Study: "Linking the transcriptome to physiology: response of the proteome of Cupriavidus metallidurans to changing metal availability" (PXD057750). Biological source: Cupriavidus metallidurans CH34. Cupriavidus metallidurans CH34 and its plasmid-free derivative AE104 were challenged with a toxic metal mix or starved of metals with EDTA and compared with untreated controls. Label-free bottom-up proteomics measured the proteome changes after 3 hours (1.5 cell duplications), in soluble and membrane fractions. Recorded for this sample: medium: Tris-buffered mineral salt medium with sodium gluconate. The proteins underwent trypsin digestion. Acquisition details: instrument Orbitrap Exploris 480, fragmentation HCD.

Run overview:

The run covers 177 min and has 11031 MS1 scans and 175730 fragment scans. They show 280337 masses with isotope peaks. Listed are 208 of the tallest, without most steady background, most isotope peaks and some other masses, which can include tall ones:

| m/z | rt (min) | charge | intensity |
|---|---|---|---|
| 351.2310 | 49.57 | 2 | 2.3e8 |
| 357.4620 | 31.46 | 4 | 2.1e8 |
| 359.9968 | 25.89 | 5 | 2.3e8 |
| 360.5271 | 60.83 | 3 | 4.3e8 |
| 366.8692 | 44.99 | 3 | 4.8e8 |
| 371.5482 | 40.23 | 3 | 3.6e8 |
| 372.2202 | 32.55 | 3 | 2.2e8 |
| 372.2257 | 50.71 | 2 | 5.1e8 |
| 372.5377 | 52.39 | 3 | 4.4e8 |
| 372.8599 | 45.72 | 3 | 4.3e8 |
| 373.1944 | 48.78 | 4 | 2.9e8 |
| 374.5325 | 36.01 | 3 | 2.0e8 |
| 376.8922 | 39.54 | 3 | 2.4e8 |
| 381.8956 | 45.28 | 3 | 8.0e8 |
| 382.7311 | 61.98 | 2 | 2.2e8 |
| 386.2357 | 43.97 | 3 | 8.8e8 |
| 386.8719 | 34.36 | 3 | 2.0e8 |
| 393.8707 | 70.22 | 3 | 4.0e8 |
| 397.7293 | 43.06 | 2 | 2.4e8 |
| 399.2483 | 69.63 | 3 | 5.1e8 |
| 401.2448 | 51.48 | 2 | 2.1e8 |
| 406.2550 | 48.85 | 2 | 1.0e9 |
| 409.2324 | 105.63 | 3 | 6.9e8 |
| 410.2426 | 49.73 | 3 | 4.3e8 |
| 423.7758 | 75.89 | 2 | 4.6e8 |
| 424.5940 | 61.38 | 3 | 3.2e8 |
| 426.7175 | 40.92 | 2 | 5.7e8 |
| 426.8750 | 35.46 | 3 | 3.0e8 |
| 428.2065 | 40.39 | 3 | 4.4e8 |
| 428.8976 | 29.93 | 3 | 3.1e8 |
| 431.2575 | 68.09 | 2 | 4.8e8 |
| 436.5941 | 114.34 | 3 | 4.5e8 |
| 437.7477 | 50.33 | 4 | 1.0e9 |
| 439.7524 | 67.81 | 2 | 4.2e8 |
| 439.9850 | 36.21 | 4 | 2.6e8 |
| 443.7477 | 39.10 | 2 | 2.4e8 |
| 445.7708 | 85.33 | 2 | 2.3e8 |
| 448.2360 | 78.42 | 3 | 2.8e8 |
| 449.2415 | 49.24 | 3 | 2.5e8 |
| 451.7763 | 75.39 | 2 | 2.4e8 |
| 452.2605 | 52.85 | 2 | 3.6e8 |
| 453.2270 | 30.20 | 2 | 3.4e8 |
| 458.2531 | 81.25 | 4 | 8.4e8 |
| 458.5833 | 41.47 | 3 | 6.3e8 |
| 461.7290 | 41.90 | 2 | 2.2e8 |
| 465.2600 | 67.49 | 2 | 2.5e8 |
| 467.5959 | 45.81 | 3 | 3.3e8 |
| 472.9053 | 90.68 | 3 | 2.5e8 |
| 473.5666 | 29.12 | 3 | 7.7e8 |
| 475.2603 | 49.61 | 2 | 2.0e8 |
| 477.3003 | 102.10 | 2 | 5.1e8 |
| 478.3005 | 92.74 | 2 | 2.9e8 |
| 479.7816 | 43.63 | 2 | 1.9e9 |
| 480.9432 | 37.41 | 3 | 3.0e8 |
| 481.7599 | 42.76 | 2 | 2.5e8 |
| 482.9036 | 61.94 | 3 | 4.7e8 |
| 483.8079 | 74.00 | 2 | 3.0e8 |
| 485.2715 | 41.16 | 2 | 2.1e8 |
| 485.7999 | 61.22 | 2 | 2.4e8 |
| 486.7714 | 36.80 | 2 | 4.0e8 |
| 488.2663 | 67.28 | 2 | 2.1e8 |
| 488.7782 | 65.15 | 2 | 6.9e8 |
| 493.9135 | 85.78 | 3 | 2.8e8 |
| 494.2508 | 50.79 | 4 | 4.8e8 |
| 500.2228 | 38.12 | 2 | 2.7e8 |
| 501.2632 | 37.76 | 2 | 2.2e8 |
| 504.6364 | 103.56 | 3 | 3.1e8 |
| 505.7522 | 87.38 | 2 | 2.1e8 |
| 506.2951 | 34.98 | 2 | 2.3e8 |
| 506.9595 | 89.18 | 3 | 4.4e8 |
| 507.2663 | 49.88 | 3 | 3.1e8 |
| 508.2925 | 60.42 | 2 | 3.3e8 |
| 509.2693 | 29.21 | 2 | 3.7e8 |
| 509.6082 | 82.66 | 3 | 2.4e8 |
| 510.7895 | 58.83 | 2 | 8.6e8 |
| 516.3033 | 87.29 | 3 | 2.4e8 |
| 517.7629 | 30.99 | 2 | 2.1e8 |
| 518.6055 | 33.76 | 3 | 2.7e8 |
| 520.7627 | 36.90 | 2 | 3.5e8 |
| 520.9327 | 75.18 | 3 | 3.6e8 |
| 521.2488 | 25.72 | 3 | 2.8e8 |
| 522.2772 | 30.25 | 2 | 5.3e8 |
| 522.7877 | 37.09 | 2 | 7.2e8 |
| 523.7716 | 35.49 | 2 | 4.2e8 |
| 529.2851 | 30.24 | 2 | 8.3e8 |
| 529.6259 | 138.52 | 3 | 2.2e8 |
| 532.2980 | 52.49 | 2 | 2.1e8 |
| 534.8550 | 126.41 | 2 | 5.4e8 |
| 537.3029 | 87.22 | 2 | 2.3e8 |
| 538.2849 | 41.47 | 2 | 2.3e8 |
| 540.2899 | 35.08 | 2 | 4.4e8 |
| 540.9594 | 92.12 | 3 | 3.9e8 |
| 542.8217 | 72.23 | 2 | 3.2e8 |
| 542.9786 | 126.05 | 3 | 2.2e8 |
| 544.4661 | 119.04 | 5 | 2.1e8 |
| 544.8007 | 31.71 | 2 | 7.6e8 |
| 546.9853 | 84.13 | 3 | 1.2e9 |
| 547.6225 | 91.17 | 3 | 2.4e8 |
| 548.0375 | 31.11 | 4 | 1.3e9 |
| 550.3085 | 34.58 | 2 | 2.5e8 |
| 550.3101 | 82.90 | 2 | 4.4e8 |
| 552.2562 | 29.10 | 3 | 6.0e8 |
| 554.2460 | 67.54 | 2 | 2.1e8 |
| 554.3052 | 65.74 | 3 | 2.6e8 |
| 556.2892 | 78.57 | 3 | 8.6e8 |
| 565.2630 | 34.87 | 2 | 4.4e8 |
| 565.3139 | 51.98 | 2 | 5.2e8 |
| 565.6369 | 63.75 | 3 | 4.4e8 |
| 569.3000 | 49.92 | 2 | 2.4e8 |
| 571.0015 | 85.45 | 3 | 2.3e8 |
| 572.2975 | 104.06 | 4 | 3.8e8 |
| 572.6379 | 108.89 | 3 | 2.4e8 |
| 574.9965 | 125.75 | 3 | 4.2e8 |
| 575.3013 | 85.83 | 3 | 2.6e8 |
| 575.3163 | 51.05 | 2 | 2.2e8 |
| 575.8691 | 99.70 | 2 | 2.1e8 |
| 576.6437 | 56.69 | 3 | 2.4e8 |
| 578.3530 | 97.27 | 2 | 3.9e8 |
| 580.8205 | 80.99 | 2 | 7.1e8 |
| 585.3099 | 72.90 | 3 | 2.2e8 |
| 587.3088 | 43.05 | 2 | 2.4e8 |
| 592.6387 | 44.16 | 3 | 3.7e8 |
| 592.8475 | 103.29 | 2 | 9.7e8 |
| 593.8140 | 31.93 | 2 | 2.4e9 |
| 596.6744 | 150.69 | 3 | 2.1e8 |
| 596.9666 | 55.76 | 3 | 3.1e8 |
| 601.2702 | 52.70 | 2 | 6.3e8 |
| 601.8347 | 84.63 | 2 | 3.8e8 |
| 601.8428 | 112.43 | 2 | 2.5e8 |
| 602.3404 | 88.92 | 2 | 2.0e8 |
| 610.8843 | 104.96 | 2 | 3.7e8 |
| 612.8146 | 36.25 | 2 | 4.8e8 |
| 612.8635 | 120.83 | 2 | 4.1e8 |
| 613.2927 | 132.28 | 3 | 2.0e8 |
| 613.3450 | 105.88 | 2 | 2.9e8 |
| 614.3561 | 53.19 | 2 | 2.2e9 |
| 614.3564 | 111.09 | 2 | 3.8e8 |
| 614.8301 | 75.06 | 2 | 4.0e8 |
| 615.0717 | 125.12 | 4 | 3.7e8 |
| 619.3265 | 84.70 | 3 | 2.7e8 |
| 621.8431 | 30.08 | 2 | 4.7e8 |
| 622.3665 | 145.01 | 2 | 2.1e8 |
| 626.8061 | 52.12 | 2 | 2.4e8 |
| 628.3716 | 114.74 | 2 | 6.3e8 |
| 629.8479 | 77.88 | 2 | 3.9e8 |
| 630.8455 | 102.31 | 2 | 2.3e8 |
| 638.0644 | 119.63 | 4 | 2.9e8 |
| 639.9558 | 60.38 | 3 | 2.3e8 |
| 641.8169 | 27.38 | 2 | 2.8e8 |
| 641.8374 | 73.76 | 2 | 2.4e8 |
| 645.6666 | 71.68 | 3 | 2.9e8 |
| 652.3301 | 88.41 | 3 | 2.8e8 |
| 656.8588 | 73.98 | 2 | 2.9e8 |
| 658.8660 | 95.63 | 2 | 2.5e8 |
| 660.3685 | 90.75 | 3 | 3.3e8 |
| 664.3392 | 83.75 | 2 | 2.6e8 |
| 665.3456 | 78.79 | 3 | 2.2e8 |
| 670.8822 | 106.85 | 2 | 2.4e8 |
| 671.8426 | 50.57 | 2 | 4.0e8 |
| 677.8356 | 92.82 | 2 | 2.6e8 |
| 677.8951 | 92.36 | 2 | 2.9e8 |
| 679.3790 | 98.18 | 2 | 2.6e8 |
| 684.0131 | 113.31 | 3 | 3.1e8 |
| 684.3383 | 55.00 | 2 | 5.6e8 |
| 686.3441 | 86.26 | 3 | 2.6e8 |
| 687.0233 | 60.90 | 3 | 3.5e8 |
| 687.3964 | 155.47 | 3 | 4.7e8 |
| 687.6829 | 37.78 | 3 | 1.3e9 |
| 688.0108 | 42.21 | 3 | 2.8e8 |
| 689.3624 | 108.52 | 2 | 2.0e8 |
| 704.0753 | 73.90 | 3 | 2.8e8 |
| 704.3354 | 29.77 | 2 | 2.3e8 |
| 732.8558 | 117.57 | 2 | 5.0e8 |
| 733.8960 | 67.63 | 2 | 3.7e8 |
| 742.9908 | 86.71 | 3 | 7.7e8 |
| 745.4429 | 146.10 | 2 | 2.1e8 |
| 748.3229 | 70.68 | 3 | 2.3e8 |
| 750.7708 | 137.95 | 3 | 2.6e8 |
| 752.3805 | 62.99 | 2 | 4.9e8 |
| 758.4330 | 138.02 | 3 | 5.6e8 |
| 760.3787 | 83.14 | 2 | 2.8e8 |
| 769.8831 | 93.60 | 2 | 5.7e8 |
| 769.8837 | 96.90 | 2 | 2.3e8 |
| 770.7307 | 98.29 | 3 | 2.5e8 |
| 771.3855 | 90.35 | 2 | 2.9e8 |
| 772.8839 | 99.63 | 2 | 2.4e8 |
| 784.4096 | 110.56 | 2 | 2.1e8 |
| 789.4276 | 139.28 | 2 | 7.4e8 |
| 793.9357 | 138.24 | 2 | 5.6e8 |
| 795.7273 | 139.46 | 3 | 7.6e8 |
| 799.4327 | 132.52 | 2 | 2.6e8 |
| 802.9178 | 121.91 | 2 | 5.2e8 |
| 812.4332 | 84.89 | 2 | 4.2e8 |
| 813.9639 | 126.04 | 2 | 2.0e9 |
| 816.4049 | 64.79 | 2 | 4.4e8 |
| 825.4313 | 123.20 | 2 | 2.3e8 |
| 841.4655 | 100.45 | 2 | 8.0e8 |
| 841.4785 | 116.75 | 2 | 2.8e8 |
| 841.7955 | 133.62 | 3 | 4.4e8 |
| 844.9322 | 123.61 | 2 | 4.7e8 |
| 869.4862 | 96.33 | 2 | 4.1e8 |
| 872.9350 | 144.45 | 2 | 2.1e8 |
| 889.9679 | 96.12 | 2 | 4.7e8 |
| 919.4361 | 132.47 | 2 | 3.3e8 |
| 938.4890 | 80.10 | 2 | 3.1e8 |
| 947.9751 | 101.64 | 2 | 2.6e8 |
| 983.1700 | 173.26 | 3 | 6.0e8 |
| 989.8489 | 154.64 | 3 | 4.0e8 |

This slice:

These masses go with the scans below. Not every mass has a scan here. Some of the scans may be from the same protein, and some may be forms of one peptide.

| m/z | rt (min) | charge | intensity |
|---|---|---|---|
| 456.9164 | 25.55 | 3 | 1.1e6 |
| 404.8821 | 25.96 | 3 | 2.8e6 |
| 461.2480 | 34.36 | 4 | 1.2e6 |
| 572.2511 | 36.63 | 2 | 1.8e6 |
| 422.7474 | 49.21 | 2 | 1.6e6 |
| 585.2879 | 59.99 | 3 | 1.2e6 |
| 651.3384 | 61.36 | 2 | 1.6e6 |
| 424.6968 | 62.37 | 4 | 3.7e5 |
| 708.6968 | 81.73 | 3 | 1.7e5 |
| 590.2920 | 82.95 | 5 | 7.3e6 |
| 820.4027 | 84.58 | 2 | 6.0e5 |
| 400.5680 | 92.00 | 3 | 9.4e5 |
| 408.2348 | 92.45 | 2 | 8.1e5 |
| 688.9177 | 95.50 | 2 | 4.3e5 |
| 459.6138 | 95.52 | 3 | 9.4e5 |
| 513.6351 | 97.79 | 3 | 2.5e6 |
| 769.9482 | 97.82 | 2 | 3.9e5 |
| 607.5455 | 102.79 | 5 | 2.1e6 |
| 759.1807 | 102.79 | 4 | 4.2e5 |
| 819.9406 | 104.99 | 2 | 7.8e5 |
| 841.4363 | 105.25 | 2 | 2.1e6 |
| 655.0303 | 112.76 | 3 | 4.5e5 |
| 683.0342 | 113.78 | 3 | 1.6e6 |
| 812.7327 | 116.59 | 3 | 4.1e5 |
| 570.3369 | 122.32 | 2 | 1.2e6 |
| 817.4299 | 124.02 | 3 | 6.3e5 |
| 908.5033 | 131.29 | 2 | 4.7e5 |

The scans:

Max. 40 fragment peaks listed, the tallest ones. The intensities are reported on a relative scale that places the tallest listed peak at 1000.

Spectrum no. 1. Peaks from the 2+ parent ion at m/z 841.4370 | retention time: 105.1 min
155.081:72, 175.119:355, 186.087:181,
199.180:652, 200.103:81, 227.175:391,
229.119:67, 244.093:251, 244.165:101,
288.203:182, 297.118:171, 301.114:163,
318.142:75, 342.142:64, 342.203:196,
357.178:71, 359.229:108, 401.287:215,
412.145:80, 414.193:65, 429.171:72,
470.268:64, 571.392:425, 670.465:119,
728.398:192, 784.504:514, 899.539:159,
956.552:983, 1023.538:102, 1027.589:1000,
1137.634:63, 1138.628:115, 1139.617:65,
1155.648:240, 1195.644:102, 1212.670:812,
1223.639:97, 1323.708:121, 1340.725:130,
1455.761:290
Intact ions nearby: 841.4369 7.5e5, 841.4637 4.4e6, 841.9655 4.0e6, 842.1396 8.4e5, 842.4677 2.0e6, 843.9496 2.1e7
Ion assignments: [(1023.538, "y9"), (1223.639, "y11 +SI"), (342.142, "b4-H2O")]
Match: SGQSVSISDTEFALLK
ID confidence: tentative
Other possibilities: n/a
Source protein: DNA-binding response regulator in two-component regulatory system with EnvZ (ompR, Q1LR25), if the peptide is right
Likely co-fragmented peptide: LLDQGQAGDNVGLLLR [z=2] - y1 175.119, b2 227.175, y2 288.203, b3 342.203, y3 401.287, y5 571.392, y6 670.465, y7 784.504, y9 956.552, y10 1027.589, y11 1155.648, y12 1212.670, y13 1340.725, y14 1455.761

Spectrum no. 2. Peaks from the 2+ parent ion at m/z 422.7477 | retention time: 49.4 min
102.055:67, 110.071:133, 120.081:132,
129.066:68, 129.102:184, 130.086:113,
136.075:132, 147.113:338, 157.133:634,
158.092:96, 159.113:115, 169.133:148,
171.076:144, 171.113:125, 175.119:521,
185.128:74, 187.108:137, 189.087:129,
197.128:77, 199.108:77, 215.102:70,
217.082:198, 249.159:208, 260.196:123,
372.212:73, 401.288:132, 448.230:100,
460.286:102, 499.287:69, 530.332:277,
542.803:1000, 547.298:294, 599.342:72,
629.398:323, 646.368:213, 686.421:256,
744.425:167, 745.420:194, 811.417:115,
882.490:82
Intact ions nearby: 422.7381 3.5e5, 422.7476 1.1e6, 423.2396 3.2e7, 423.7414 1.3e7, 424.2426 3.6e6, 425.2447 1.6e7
Ion assignments: [(175.119, "y1 +R"), (460.286, "y4 +TAL"), (745.420, "y7 +DGL"), (215.102, "b2 +VD"), (158.092, "y1-NH3"), (187.108, "a2")]
Match: VDGLTALR
ID confidence: leaning
Other possibilities: n/a
Source protein: DNA-binding response regulator in two-component regulatory system with EnvZ (ompR, Q1LR25), if the peptide is right
Likely co-fragmented peptide: TDVELLR [z=2] - b2 217.082, y3 401.288, y4 530.332, y5 629.398, y6 744.425

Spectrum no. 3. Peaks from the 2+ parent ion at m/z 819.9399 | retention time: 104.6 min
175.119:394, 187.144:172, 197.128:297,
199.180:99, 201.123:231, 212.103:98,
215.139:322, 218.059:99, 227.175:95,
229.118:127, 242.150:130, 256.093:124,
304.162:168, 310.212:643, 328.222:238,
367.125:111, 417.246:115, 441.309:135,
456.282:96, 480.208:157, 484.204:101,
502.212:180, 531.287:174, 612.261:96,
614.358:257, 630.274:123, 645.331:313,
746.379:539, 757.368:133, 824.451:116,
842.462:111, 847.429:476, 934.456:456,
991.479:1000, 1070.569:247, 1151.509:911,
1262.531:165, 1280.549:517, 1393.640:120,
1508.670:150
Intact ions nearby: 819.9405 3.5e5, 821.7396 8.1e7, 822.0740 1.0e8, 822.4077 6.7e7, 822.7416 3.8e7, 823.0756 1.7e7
Ion assignments: [(614.358, "y6"), (456.282, "b4"), (212.103, "b2-H2O")]
Match: QTLLFSATYPAAIDK
ID confidence: tentative
Other possibilities: n/a
Source protein: ATP-dependent RNA helicase, specific for 23S rRNA (dbpA, Q1LCI3), if the peptide is right

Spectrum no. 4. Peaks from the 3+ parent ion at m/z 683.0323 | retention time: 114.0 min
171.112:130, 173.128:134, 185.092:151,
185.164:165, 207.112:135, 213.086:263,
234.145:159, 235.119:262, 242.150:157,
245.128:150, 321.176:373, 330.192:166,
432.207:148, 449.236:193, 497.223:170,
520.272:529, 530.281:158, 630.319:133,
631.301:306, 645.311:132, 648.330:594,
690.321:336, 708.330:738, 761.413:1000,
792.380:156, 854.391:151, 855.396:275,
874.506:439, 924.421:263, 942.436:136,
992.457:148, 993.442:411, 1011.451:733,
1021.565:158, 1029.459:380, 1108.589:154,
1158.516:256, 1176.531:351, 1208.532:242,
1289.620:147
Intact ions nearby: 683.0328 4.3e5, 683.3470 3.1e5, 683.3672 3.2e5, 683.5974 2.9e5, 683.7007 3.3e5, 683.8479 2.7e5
Ion assignments: [(245.128, "y4-NH3(2+)"), (185.164, "a2")]
Match: IVGLEIGADDYLGKPFSPR
ID confidence: tentative
Other possibilities: n/a
Source protein: DNA-binding response regulator in two-component regulatory system with EnvZ (ompR, Q1LR25), if the peptide is right
Likely co-fragmented peptide: HPLSASDFSSFLLQAQSSK [z=3] - y2 234.145, b2 235.119, y3 321.176, y4 449.236, y5 520.272, y6 648.330, b7 708.330, y7 761.413, b8 855.396, b9 942.436, y9 1021.565, b10 1029.459, b11 1176.531, b12 1289.620

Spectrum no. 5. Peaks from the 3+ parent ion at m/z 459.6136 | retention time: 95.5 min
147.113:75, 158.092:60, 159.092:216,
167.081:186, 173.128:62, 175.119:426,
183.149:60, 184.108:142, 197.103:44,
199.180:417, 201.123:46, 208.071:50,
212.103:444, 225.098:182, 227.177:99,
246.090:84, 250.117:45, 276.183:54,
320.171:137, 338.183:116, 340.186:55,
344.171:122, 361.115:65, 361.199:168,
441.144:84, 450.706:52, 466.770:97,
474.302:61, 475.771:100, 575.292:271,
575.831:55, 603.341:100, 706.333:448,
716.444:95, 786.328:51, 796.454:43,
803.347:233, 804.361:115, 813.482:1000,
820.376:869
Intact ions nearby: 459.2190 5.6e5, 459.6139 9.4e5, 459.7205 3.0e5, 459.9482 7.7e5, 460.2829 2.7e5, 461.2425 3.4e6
Ion assignments: [(175.119, "y1 +R"), (474.302, "y4 +VLS"), (603.341, "y5 +E"), (716.444, "y6 +L"), (813.482, "y7 +P"), (475.771, "y8(2+) +H"), (575.831, "y10(2+) +LS"), (227.177, "b2 +LL"), (158.092, "y1-NH3"), (796.454, "y7-NH3"), (466.770, "y8-H2O(2+)"), (199.180, "a2"), (320.171, "int LSH-H2O"), (338.183, "int LSH"), (340.186, "int PLE")]
Match: LLLSHPLEVLSR
ID confidence: confident
Other possibilities: n/a
Source protein: DNA-binding response regulator in two-component regulatory system with EnvZ (ompR, Q1LR25)

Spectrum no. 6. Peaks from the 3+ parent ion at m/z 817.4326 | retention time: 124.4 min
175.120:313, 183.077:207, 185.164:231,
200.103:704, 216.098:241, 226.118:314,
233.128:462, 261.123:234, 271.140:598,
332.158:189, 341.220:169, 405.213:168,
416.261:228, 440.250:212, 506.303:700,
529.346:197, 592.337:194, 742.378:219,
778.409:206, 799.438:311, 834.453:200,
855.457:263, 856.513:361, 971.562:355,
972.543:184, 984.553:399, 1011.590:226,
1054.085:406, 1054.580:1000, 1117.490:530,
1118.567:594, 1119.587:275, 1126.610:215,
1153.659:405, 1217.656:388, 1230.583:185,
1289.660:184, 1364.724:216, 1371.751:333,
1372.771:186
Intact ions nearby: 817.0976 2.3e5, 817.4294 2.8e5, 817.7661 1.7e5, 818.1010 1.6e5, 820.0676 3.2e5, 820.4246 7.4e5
Ion assignments: [(175.120, "y1 +R"), (1011.590, "y8"), (506.303, "y8(2+)"), (1126.610, "y9 +D"), (834.453, "y14(2+)"), (1054.085, "y18(2+)"), (216.098, "b2 +TN"), (1054.580, "y18(2+)+i")]
Match: TNQPTQILVVDDDPELRDLLR
ID confidence: fairly confident
Other possibilities: n/a
Source protein: DNA-binding response regulator in two-component regulatory system with EnvZ (ompR, Q1LR25)
Likely co-fragmented peptide: AQAFVM(ox)DDVLLAGLR [z=2] - b2 200.103, b3 271.140, y4 416.261, y5 529.346, y11 1217.656, y12 1364.724

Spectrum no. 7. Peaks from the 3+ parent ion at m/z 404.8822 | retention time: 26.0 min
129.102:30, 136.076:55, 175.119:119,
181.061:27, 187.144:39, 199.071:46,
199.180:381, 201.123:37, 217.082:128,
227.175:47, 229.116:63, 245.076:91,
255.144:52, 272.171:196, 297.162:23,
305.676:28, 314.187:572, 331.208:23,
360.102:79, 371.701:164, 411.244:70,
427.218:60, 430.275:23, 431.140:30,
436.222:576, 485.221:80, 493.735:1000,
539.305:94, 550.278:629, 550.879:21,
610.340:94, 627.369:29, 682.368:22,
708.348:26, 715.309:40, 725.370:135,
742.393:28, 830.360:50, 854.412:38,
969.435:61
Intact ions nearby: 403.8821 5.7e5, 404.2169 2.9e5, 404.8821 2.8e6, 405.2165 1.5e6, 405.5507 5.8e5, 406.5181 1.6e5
Ion assignments: [(175.119, "y1 +R"), (272.171, "y2 +P"), (627.369, "y5 +AQR"), (314.187, "y5(2+)"), (742.393, "y6 +D"), (371.701, "y6(2+)"), (436.222, "y7(2+) +E"), (493.735, "y8(2+) +D"), (550.278, "y9(2+) +L"), (227.175, "b2 +LL"), (255.144, "y2-NH3"), (411.244, "y3-NH3"), (539.305, "y4-NH3"), (610.340, "y5-NH3"), (305.676, "y5-NH3(2+)"), (725.370, "y6-NH3"), (854.412, "y7-NH3"), (427.218, "y7-H2O(2+)"), (969.435, "y8-NH3"), (485.221, "y8-NH3(2+)"), (199.180, "a2"), (201.123, "int LD-CO"), (217.082, "int DE-CO"), (229.116, "int LD"), (245.076, "int DE"), (360.102, "int DED"), (431.140, "int DEDA")]
Match: LLDEDAQRPR
ID confidence: confident
Other possibilities: n/a
Source protein: DNA-binding response regulator in two-component regulatory system with EnvZ (ompR, Q1LR25)

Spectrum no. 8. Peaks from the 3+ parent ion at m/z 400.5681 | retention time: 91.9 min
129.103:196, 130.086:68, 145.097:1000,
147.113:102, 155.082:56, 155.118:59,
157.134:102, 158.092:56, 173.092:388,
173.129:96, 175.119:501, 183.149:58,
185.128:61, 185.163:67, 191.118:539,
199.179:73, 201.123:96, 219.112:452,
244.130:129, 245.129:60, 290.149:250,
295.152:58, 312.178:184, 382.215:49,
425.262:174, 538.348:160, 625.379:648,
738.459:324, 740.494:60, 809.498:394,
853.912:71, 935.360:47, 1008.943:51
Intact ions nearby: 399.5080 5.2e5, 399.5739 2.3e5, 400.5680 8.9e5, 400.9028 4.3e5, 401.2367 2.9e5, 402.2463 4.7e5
Ion assignments: [(175.119, "y1 +R"), (312.178, "y2 +H"), (425.262, "y3 +L"), (538.348, "y4 +L"), (625.379, "y5 +S"), (738.459, "y6 +L"), (809.498, "y7 +A"), (173.092, "b2 +TA"), (244.130, "b3 +A"), (158.092, "y1-NH3"), (295.152, "y2-NH3"), (155.082, "b2-H2O"), (145.097, "a2"), (157.134, "int AL-CO"), (173.129, "int LS-CO"), (185.128, "int AL"), (191.118, "int AF-CO"), (201.123, "int LS"), (219.112, "int AF"), (290.149, "int AAF")]
Match: TAAFALSLLHR
ID confidence: confident
Other possibilities: n/a
Source protein: ATP-dependent RNA helicase, specific for 23S rRNA (dbpA, Q1LCI3)

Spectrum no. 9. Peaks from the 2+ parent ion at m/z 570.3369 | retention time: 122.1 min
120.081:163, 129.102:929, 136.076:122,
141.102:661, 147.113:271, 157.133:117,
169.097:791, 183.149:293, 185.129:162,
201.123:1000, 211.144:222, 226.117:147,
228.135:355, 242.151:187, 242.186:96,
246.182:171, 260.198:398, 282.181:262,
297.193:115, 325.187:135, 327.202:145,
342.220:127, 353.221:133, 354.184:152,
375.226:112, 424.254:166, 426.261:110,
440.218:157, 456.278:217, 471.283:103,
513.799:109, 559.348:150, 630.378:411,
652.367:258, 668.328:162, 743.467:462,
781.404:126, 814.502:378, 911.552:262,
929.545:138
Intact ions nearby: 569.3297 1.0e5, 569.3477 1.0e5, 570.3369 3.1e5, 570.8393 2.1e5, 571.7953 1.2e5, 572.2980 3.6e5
Ion assignments: [(147.113, "y1 +K"), (260.198, "y2 +L"), (375.226, "y3 +D"), (559.348, "y5 +AL"), (630.378, "y6 +A"), (743.467, "y7 +L"), (814.502, "y8 +A"), (911.552, "y9 +P"), (456.278, "y9(2+)"), (652.367, "b7"), (129.102, "y1-H2O"), (242.186, "y2-H2O"), (471.283, "y4-NH3"), (201.123, "a2"), (282.181, "int IPA"), (327.202, "int ALAA"), (353.221, "int PALA"), (424.254, "int PALAA")]
Match: DIPALAALDLK
ID confidence: confident
Other possibilities: n/a
Source protein: Regulatory protein GntR, HTH (Rmet_1929, Q1LM18)

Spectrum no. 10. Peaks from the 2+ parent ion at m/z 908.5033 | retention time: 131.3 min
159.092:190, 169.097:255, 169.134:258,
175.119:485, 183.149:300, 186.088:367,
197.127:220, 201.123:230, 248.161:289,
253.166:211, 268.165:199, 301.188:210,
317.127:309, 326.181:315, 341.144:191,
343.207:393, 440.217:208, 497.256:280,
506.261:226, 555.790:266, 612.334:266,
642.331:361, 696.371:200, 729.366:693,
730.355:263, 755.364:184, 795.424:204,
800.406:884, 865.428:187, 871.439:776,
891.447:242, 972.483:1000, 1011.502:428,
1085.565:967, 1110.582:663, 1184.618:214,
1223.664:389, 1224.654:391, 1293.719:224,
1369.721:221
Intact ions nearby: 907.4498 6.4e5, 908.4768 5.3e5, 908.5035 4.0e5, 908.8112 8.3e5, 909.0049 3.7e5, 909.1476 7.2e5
Ion assignments: [(248.161, "y2 +TK"), (1293.719, "b13"), (506.261, "y5-NH3"), (253.166, "b2-NH3")]
Match: IRPGDILGALTGEAGFTK
ID confidence: tentative
Other possibilities: n/a
Source protein: ATP-dependent RNA helicase, specific for 23S rRNA (dbpA, Q1LCI3), if the peptide is right
Likely co-fragmented peptide: AGVKPDQVSEVIMGQVLTAASGQNPAR [z=3] - y1 175.119, y3 343.207, y6 642.331, b7 696.371, y7 729.366, y8 800.406, y9 871.439, y10 972.483, y11 1085.565, b11 1110.582, b12 1223.664, y14 1369.721

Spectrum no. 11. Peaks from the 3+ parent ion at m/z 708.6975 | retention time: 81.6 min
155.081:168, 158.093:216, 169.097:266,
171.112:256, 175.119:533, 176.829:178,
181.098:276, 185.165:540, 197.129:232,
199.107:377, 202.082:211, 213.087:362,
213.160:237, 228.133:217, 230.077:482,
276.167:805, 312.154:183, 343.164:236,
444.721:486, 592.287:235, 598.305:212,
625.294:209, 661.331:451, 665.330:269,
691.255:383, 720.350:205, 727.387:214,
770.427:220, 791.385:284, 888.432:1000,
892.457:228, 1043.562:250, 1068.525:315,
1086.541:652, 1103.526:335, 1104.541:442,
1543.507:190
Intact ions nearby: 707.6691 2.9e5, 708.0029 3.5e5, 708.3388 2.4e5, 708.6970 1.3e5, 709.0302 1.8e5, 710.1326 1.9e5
Ion assignments: [(175.119, "y1 +R"), (592.287, "y6"), (720.350, "y7 +Q"), (791.385, "y8 +A"), (888.432, "y9 +P"), (444.721, "y9(2+)"), (1086.541, "y11 +PT"), (213.160, "b2 +LV"), (158.093, "y1-NH3"), (1068.525, "y11-H2O"), (185.165, "a2"), (228.133, "int VGA")]
Match: LVGAADAEPTIPTPAQSGAAMR
ID confidence: fairly confident
Other possibilities: n/a
Source protein: Regulatory protein GntR, HTH (Rmet_1929, Q1LM18)

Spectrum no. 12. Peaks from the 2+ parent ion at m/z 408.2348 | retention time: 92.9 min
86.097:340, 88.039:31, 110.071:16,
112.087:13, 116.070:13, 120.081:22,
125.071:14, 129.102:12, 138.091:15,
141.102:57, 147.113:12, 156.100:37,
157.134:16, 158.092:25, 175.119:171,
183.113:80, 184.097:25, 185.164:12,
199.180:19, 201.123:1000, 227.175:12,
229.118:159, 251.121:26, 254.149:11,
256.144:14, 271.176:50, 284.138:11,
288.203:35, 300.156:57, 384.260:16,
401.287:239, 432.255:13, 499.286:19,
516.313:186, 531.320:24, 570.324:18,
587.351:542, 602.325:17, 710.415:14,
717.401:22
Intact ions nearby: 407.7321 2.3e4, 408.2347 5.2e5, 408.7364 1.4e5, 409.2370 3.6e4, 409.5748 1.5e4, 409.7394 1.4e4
Ion assignments: [(175.119, "y1 +R"), (288.203, "y2 +L"), (401.287, "y3 +L"), (516.313, "y4 +D"), (587.351, "y5 +A"), (229.118, "b2 +DL"), (300.156, "b3 +A"), (158.092, "y1-NH3"), (271.176, "y2-NH3"), (384.260, "y3-NH3"), (499.286, "y4-NH3"), (570.324, "y5-NH3"), (88.039, "a1"), (201.123, "a2"), (199.180, "int LL-CO"), (227.175, "int LL"), (86.097, "imm. L/I"), (112.087, "imm. R-NH3")]
Match: DLADLLR
ID confidence: confident
Other possibilities: n/a
Source protein: ATP-dependent RNA helicase, specific for 23S rRNA (dbpA, Q1LCI3)

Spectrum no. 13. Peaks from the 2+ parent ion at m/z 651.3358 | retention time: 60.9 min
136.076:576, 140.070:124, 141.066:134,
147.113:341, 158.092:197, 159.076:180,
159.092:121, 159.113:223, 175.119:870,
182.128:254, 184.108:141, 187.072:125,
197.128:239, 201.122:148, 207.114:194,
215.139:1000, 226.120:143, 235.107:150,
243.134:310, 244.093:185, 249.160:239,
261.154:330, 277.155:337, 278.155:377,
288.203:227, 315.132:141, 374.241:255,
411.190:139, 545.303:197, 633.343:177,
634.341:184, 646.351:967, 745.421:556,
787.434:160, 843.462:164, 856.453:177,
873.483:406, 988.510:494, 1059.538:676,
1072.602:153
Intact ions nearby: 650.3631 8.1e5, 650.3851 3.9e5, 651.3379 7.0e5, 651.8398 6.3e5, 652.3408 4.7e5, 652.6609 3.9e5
Ion assignments: [(175.119, "y1 +R"), (288.203, "y2 +I"), (545.303, "y4 +QE"), (646.351, "y5 +T"), (745.421, "y6 +V"), (873.483, "y7 +Q"), (988.510, "y8 +D"), (1059.538, "y9 +A"), (243.134, "b2 +EL"), (158.092, "y1-NH3"), (856.453, "y7-NH3"), (411.190, "b4-H2O"), (215.139, "a2"), (159.076, "int AD-CO"), (187.072, "int AD"), (201.122, "int VT"), (244.093, "int DQ"), (315.132, "int ADQ")]
Match: ELADQVTQEIR
ID confidence: confident
Other possibilities: n/a
Source protein: ATP-dependent RNA helicase, specific for 23S rRNA (dbpA, Q1LCI3)

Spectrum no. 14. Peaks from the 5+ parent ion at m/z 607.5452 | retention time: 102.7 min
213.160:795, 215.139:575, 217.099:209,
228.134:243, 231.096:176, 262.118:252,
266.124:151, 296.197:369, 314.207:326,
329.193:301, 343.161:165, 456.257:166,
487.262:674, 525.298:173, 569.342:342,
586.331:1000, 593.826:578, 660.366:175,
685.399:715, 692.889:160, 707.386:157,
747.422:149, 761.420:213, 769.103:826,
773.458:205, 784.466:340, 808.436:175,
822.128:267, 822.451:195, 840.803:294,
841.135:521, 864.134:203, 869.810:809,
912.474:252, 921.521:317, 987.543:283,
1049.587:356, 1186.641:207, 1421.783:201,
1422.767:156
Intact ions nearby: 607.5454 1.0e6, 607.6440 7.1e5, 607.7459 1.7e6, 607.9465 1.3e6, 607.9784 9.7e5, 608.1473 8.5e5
Ion assignments: [(329.193, "y3 +PGR"), (487.262, "y5 +GT"), (586.331, "y6 +V"), (685.399, "y7 +V"), (784.466, "y8 +V"), (921.521, "y9 +H"), (1049.587, "y11 +GA"), (525.298, "y11(2+)"), (1186.641, "y12 +H"), (593.826, "y12(2+)"), (769.103, "y22(3+)"), (840.803, "y25(3+) +GGT"), (869.810, "y26(3+) +S"), (213.160, "b2 +VL"), (314.207, "b3 +T"), (296.197, "b3-H2O"), (1421.783, "b29-NH3(2+)"), (215.139, "int LT"), (228.134, "int QV"), (266.124, "int HGA"), (841.135, "y25(3+)+i")]
Match: VLTLSGGTPIRPQVESLVHGAHVVVGTPGR
ID confidence: fairly confident
Other possibilities: n/a
Source protein: ATP-dependent RNA helicase, specific for 23S rRNA (dbpA, Q1LCI3)

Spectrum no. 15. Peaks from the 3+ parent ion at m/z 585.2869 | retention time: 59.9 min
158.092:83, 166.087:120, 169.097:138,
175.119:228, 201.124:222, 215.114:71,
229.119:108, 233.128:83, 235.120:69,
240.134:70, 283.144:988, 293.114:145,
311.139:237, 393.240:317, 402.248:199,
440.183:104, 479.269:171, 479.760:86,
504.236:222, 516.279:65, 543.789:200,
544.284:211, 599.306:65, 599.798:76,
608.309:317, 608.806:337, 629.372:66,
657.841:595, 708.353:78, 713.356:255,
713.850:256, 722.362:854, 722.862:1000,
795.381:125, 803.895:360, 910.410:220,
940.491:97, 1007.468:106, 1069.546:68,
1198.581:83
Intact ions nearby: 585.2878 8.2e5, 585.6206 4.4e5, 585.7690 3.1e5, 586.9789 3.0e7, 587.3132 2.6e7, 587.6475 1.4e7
Ion assignments: [(175.119, "y1 +R"), (402.248, "y4 +AVG"), (629.372, "y6 +LN"), (393.240, "y7(2+) +R"), (479.269, "y9(2+) +GD"), (543.789, "y10(2+) +E"), (608.309, "y11(2+) +E"), (657.841, "y12(2+) +V"), (722.362, "y13(2+) +E"), (803.895, "y14(2+) +Y"), (311.139, "b2 +FY"), (440.183, "b3 +E"), (158.092, "y1-NH3"), (215.114, "y2-NH3"), (940.491, "y9-NH3"), (1069.546, "y10-NH3"), (1198.581, "y11-NH3"), (599.306, "y11-H2O(2+)"), (599.798, "y11-NH3(2+)"), (713.356, "y13-H2O(2+)"), (713.850, "y13-NH3(2+)"), (795.381, "y14-NH3(2+)"), (283.144, "a2"), (201.124, "int EV-CO"), (229.119, "int EV"), (293.114, "int YE"), (608.806, "y11(2+)+i"), (722.862, "y13(2+)+i")]
Match: FYEVEEGDRLNAVGR
ID confidence: confident
Other possibilities: n/a
Source protein: ATP-dependent RNA helicase, specific for 23S rRNA (dbpA, Q1LCI3)

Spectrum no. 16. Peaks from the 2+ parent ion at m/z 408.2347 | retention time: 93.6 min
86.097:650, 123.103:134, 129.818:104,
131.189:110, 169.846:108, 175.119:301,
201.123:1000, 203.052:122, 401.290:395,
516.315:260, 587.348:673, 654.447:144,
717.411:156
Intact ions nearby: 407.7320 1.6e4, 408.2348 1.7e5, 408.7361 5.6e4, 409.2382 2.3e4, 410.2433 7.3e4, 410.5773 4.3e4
The same precursor as scan 12. The peaks in common include scan 12's y1, y3, y4 and y5.
Ion assignments: [(175.119, "y1 +R"), (401.290, "y3 +LL"), (516.315, "y4 +D"), (587.348, "y5 +A"), (201.123, "a2"), (86.097, "imm. L/I")]
Match: DLADLLR
ID confidence: fairly confident
Other possibilities: n/a
Source protein: ATP-dependent RNA helicase, specific for 23S rRNA (dbpA, Q1LCI3)

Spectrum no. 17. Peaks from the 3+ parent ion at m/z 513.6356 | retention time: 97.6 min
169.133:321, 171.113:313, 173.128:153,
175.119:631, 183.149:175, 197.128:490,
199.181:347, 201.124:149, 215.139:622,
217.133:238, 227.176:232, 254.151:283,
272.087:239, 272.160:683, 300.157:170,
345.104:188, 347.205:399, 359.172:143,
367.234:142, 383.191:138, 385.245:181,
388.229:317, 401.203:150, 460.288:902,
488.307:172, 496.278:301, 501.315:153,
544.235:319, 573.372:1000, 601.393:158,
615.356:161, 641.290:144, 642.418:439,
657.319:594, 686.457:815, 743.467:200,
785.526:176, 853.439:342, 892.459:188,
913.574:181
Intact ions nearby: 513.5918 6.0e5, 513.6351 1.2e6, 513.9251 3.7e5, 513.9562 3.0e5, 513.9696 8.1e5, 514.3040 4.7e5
Ion assignments: [(175.119, "y1 +R"), (347.205, "y3 +TA"), (460.288, "y4 +L"), (573.372, "y5 +L"), (686.457, "y6 +I"), (785.526, "y7 +V"), (544.235, "b5"), (657.319, "b6 +I"), (853.439, "b8 +PV"), (345.104, "int NDD")]
Match: AKNDDIPVILLTAR
ID confidence: confident
Other possibilities: n/a
Source protein: DNA-binding response regulator in two-component regulatory system with EnvZ (ompR, Q1LR25)
Likely co-fragmented peptide: DSSIPFNYNLGGVR [z=3] - y4 388.229, y5 501.315, y6 615.356, y8 892.459

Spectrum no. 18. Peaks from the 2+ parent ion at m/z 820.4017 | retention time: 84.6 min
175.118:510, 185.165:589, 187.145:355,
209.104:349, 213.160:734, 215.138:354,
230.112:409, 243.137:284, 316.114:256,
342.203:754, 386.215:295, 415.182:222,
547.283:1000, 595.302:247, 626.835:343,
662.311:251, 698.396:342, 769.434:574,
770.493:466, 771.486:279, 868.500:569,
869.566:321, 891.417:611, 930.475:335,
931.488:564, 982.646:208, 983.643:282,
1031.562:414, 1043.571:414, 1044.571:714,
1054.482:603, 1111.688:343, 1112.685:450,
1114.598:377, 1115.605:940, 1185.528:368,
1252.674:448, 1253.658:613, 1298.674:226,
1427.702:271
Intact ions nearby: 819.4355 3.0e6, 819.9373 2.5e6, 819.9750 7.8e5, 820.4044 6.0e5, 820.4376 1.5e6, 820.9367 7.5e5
Ion assignments: [(175.118, "y1 +R"), (547.283, "y5"), (662.311, "y6 +N(deam)"), (891.417, "y9 +GTA"), (1054.482, "y10 +Y"), (1185.528, "y11 +M"), (213.160, "b2 +IV"), (342.203, "b3 +E"), (185.165, "a2"), (230.112, "int GTA")]
Match: IVELMYGTAN(deam)GISDR
ID confidence: confident
Other possibilities: n/a
Source protein: DNA-binding response regulator in two-component regulatory system with EnvZ (ompR, Q1LR25)

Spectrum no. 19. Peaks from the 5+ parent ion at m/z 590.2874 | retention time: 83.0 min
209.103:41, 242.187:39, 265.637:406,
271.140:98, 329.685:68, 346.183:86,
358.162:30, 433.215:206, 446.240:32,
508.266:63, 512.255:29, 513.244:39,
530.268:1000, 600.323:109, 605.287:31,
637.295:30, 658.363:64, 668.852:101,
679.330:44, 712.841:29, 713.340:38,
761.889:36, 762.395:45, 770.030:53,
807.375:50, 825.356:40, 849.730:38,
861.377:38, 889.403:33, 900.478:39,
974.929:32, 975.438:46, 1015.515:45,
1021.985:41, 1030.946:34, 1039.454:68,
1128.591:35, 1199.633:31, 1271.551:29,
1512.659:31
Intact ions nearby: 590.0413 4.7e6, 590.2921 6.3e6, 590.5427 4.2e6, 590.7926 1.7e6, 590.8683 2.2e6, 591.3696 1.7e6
Ion assignments: [(346.183, "y4"), (433.215, "y5 +S"), (530.268, "y6 +P"), (265.637, "y6(2+)"), (658.363, "y7 +K"), (329.685, "y7(2+)"), (1015.515, "y10 +DEL"), (508.266, "y10(2+)"), (1128.591, "y11 +L"), (1199.633, "y12 +A"), (600.323, "y12(2+)"), (668.852, "y13(2+) +H"), (446.240, "y13(3+)"), (761.889, "y14(2+) +W"), (271.140, "b3 +VGN"), (512.255, "y6-H2O"), (513.244, "y6-NH3"), (209.103, "int HA"), (242.187, "int LK"), (358.162, "int LDE"), (762.395, "y14(2+)+i")]
Match: VGNIEQHQGGEFEWHALDELKPSGGGR
ID confidence: fairly confident
Other possibilities: n/a
Source protein: ATP-dependent RNA helicase, specific for 23S rRNA (dbpA, Q1LCI3)

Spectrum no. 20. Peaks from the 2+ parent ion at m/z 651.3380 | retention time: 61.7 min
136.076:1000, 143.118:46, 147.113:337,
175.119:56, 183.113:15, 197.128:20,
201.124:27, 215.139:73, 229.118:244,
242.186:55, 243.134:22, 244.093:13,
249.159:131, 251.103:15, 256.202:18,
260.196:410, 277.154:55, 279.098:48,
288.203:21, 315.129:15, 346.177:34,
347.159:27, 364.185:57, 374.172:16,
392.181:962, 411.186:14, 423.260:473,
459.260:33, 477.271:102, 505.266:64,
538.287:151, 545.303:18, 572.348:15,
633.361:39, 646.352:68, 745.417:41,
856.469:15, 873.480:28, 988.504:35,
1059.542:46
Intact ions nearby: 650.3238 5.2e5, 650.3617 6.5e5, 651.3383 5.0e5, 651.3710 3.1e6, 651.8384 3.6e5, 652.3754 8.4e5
The same precursor as scan 13. Recurring here: scan 13's y1, y2, y4, y5, y6, y7, y8 and y9.
Ion assignments: [(175.119, "y1 +R"), (288.203, "y2 +I"), (545.303, "y4 +QE"), (646.352, "y5 +T"), (745.417, "y6 +V"), (873.480, "y7 +Q"), (988.504, "y8 +D"), (1059.542, "y9 +A"), (243.134, "b2 +EL"), (411.186, "b4-H2O"), (215.139, "a2")]
Match: ELADQVTQEIR
ID confidence: fairly confident
Other possibilities: n/a
Source protein: ATP-dependent RNA helicase, specific for 23S rRNA (dbpA, Q1LCI3)

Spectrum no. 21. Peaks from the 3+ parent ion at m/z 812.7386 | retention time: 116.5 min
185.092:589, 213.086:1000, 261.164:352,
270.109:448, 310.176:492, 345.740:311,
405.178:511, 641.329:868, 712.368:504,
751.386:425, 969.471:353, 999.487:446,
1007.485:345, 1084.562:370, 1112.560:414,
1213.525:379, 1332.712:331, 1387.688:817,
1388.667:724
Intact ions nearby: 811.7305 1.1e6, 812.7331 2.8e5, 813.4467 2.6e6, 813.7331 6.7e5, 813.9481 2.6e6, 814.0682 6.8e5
Ion assignments: nothing assigned
Match: no peptide assigned

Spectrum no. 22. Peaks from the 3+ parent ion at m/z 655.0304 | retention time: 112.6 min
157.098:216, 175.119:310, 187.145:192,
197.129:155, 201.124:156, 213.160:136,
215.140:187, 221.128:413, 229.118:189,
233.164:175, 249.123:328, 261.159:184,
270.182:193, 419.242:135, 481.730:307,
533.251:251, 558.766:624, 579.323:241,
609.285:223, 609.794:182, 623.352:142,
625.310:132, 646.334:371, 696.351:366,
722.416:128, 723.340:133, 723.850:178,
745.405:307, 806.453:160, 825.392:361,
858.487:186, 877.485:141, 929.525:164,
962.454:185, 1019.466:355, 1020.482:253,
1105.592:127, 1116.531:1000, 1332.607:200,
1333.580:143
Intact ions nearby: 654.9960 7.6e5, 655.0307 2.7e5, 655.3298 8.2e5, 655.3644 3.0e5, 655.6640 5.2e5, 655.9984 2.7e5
Ion assignments: [(175.119, "y1 +R"), (533.251, "y4 +C(cam)PT"), (646.334, "y5 +L"), (745.405, "y6 +V"), (858.487, "y7 +L"), (929.525, "y8 +A"), (229.118, "b2 +LD"), (579.323, "b5 +PRP"), (1105.592, "b10"), (201.124, "a2")]
Match: LDPRPLDVQALVLC(cam)PTR
ID confidence: confident
Other possibilities: n/a
Source protein: ATP-dependent RNA helicase, specific for 23S rRNA (dbpA, Q1LCI3)
Likely co-fragmented peptide: GVITFLDTPGHEAFTAMR [z=3] - b2 157.098, b3 270.182, y5 625.310, y6 696.351, y7 825.392, y8 962.454, y10 1116.531, y12 1332.607

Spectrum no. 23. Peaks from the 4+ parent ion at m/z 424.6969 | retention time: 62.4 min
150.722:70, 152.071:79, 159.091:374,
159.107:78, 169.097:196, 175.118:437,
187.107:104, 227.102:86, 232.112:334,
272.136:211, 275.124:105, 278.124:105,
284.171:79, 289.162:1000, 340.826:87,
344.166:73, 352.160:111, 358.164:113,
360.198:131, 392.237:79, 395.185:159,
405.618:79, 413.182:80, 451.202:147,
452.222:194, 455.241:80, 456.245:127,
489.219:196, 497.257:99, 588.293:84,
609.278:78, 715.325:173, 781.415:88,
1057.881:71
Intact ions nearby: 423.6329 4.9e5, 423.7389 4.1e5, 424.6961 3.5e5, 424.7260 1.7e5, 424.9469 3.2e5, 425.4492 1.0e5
Ion assignments: nothing assigned
Match: no reliable match

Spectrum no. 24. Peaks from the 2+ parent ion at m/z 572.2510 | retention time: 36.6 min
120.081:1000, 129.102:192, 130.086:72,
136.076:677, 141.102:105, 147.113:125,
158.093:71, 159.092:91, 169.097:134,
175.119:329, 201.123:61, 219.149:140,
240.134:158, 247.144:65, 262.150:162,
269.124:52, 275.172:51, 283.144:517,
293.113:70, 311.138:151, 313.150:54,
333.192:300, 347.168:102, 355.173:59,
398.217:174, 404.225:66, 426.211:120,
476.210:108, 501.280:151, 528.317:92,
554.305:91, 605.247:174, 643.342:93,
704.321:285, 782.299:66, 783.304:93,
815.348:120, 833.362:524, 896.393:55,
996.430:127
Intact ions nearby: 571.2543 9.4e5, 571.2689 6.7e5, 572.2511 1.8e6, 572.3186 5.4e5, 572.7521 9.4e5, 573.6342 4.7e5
Ion assignments: [(175.119, "y1 +R"), (347.168, "y3 +GD"), (476.210, "y4 +E"), (605.247, "y5 +E"), (704.321, "y6 +V"), (833.362, "y7 +E"), (996.430, "y8 +Y"), (311.138, "b2 +FY"), (158.093, "y1-NH3"), (815.348, "y7-H2O"), (283.144, "a2"), (293.113, "int YE"), (120.081, "imm. F"), (136.076, "imm. Y")]
Match: FYEVEEGDR
ID confidence: confident
Other possibilities: n/a
Source protein: ATP-dependent RNA helicase, specific for 23S rRNA (dbpA, Q1LCI3)

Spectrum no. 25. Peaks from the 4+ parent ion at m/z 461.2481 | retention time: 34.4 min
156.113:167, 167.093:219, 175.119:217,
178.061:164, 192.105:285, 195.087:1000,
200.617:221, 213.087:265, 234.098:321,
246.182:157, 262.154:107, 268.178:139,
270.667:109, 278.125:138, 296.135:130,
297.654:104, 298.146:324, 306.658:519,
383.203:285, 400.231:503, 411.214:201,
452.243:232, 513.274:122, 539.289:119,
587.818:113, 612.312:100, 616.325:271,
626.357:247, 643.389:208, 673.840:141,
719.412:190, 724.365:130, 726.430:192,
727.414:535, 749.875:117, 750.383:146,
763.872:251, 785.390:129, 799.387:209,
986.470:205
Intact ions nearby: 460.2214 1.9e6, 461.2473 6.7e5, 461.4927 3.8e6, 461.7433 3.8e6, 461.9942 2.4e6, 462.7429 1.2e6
Ion assignments: [(246.182, "y2 +VK"), (719.412, "y7"), (539.289, "y10(2+) +VQM"), (587.818, "y11(2+) +P"), (616.325, "y12(2+) +G"), (400.231, "b3 +KRD"), (200.617, "b3(2+)"), (383.203, "b7(2+)"), (268.178, "b2-NH3"), (192.105, "b3-NH3(2+)"), (297.654, "b5-NH3(2+)")]
Match: KRDPNGPVQMPAYAAVK
ID confidence: tentative
Other possibilities: n/a

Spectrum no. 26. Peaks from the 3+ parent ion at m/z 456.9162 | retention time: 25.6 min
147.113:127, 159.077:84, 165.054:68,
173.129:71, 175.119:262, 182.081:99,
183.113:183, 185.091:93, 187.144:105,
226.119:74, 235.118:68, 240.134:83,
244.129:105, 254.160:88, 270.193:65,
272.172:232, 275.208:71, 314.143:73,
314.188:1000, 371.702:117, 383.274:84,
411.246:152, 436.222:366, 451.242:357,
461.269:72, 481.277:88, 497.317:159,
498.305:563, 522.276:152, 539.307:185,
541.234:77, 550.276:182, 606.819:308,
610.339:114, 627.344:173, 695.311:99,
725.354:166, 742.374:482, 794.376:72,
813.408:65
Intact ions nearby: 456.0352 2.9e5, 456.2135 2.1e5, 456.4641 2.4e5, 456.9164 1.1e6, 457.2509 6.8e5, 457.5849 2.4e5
Relative to scan 7, this peptide measures about 156.10 Da heavier. Recurring here: scan 7's y1, y2, y5(2+), y6(2+), y7(2+) and y9(2+). Shifted by that mass: scan 7's b2 to 383.274 (b3 here).
Ion assignments: [(175.119, "y1 +R"), (272.172, "y2 +P"), (314.188, "y5(2+) +AQR"), (371.702, "y6(2+) +D"), (436.222, "y7(2+) +E"), (550.276, "y9(2+) +LD"), (606.819, "y10(2+) +L"), (270.193, "b2 +RL"), (383.274, "b3 +L"), (498.305, "b4 +D"), (627.344, "b5 +E"), (742.374, "b6 +D"), (813.408, "b7 +A"), (254.160, "y2-H2O"), (411.246, "y3-NH3"), (539.307, "y4-NH3"), (610.339, "y5-NH3"), (481.277, "b4-NH3"), (725.354, "b6-NH3"), (451.242, "precursor-NH3(3+)")]
Match: RLLDEDAQRPR
ID confidence: confident
Other possibilities: n/a
Source protein: DNA-binding response regulator in two-component regulatory system with EnvZ (ompR, Q1LR25)

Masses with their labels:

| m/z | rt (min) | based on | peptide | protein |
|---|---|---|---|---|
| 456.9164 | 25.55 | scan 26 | RLLDEDAQRPR | ompR |
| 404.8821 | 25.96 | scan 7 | LLDEDAQRPR | ompR |
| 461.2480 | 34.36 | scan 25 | KRDPNGPVQMPAYAAVK (only a guess) | - |
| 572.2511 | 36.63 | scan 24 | FYEVEEGDR | dbpA |
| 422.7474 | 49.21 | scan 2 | VDGLTALR (uncertain) | ompR, if the peptide is right |
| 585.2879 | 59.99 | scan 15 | FYEVEEGDRLNAVGR | dbpA |
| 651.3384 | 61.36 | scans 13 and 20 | ELADQVTQEIR | dbpA |
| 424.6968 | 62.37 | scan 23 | unknown | - |
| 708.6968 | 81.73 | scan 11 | LVGAADAEPTIPTPAQSGAAMR | Regulatory protein GntR, HTH (Q1LM18) |
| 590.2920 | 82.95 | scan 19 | VGNIEQHQGGEFEWHALDELKPSGGGR | dbpA |
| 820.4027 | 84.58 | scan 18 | IVELMYGTAN(deam)GISDR | ompR |
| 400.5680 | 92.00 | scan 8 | TAAFALSLLHR | dbpA |
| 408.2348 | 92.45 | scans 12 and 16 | DLADLLR | dbpA |
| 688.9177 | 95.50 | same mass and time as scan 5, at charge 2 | LLLSHPLEVLSR | ompR |
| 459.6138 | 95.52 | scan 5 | LLLSHPLEVLSR | ompR |
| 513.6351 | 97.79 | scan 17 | AKNDDIPVILLTAR | ompR |
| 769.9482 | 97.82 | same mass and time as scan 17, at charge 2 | AKNDDIPVILLTAR | ompR |
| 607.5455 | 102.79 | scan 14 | VLTLSGGTPIRPQVESLVHGAHVVVGTPGR | dbpA |
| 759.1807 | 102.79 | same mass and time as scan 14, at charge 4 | VLTLSGGTPIRPQVESLVHGAHVVVGTPGR | dbpA |
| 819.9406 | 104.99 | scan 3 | QTLLFSATYPAAIDK (uncertain) | dbpA, if the peptide is right |
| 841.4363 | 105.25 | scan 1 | SGQSVSISDTEFALLK (uncertain) | ompR, if the peptide is right |
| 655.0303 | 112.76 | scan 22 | LDPRPLDVQALVLC(cam)PTR | dbpA |
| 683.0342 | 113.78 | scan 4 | IVGLEIGADDYLGKPFSPR (uncertain) | ompR, if the peptide is right |
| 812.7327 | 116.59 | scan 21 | unknown | - |
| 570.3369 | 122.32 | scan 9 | DIPALAALDLK | Regulatory protein GntR, HTH (Q1LM18) |
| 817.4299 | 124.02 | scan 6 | TNQPTQILVVDDDPELRDLLR | ompR |
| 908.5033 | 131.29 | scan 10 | IRPGDILGALTGEAGFTK (uncertain) | dbpA, if the peptide is right |

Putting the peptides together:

- Scans 5, 6, 7, 17, 18 and 26: 6 peptides of DNA-binding response regulator in two-component regulatory system with EnvZ (ompR, Q1LR25). These scans cover residues 3-23, 74-87, 172-183, 186-200 and 211-221 of its 244 residues. Scans 1, 2 and 4 may belong here too.
- Scans 8, 12, 13, 14, 15, 16, 19, 20, 22 and 24: 8 peptides of ATP-dependent RNA helicase, specific for 23S rRNA (dbpA, Q1LCI3). These scans cover residues 58-96, 107-136, 224-238, 260-266 and 357-383 of its 467 residues. Scans 3 and 10 may belong here too.
- Scans 9 and 11: 2 peptides of Regulatory protein GntR, HTH (Rmet_1929, Q1LM18). These scans cover residues 24-45 and 159-169 of its 249 residues.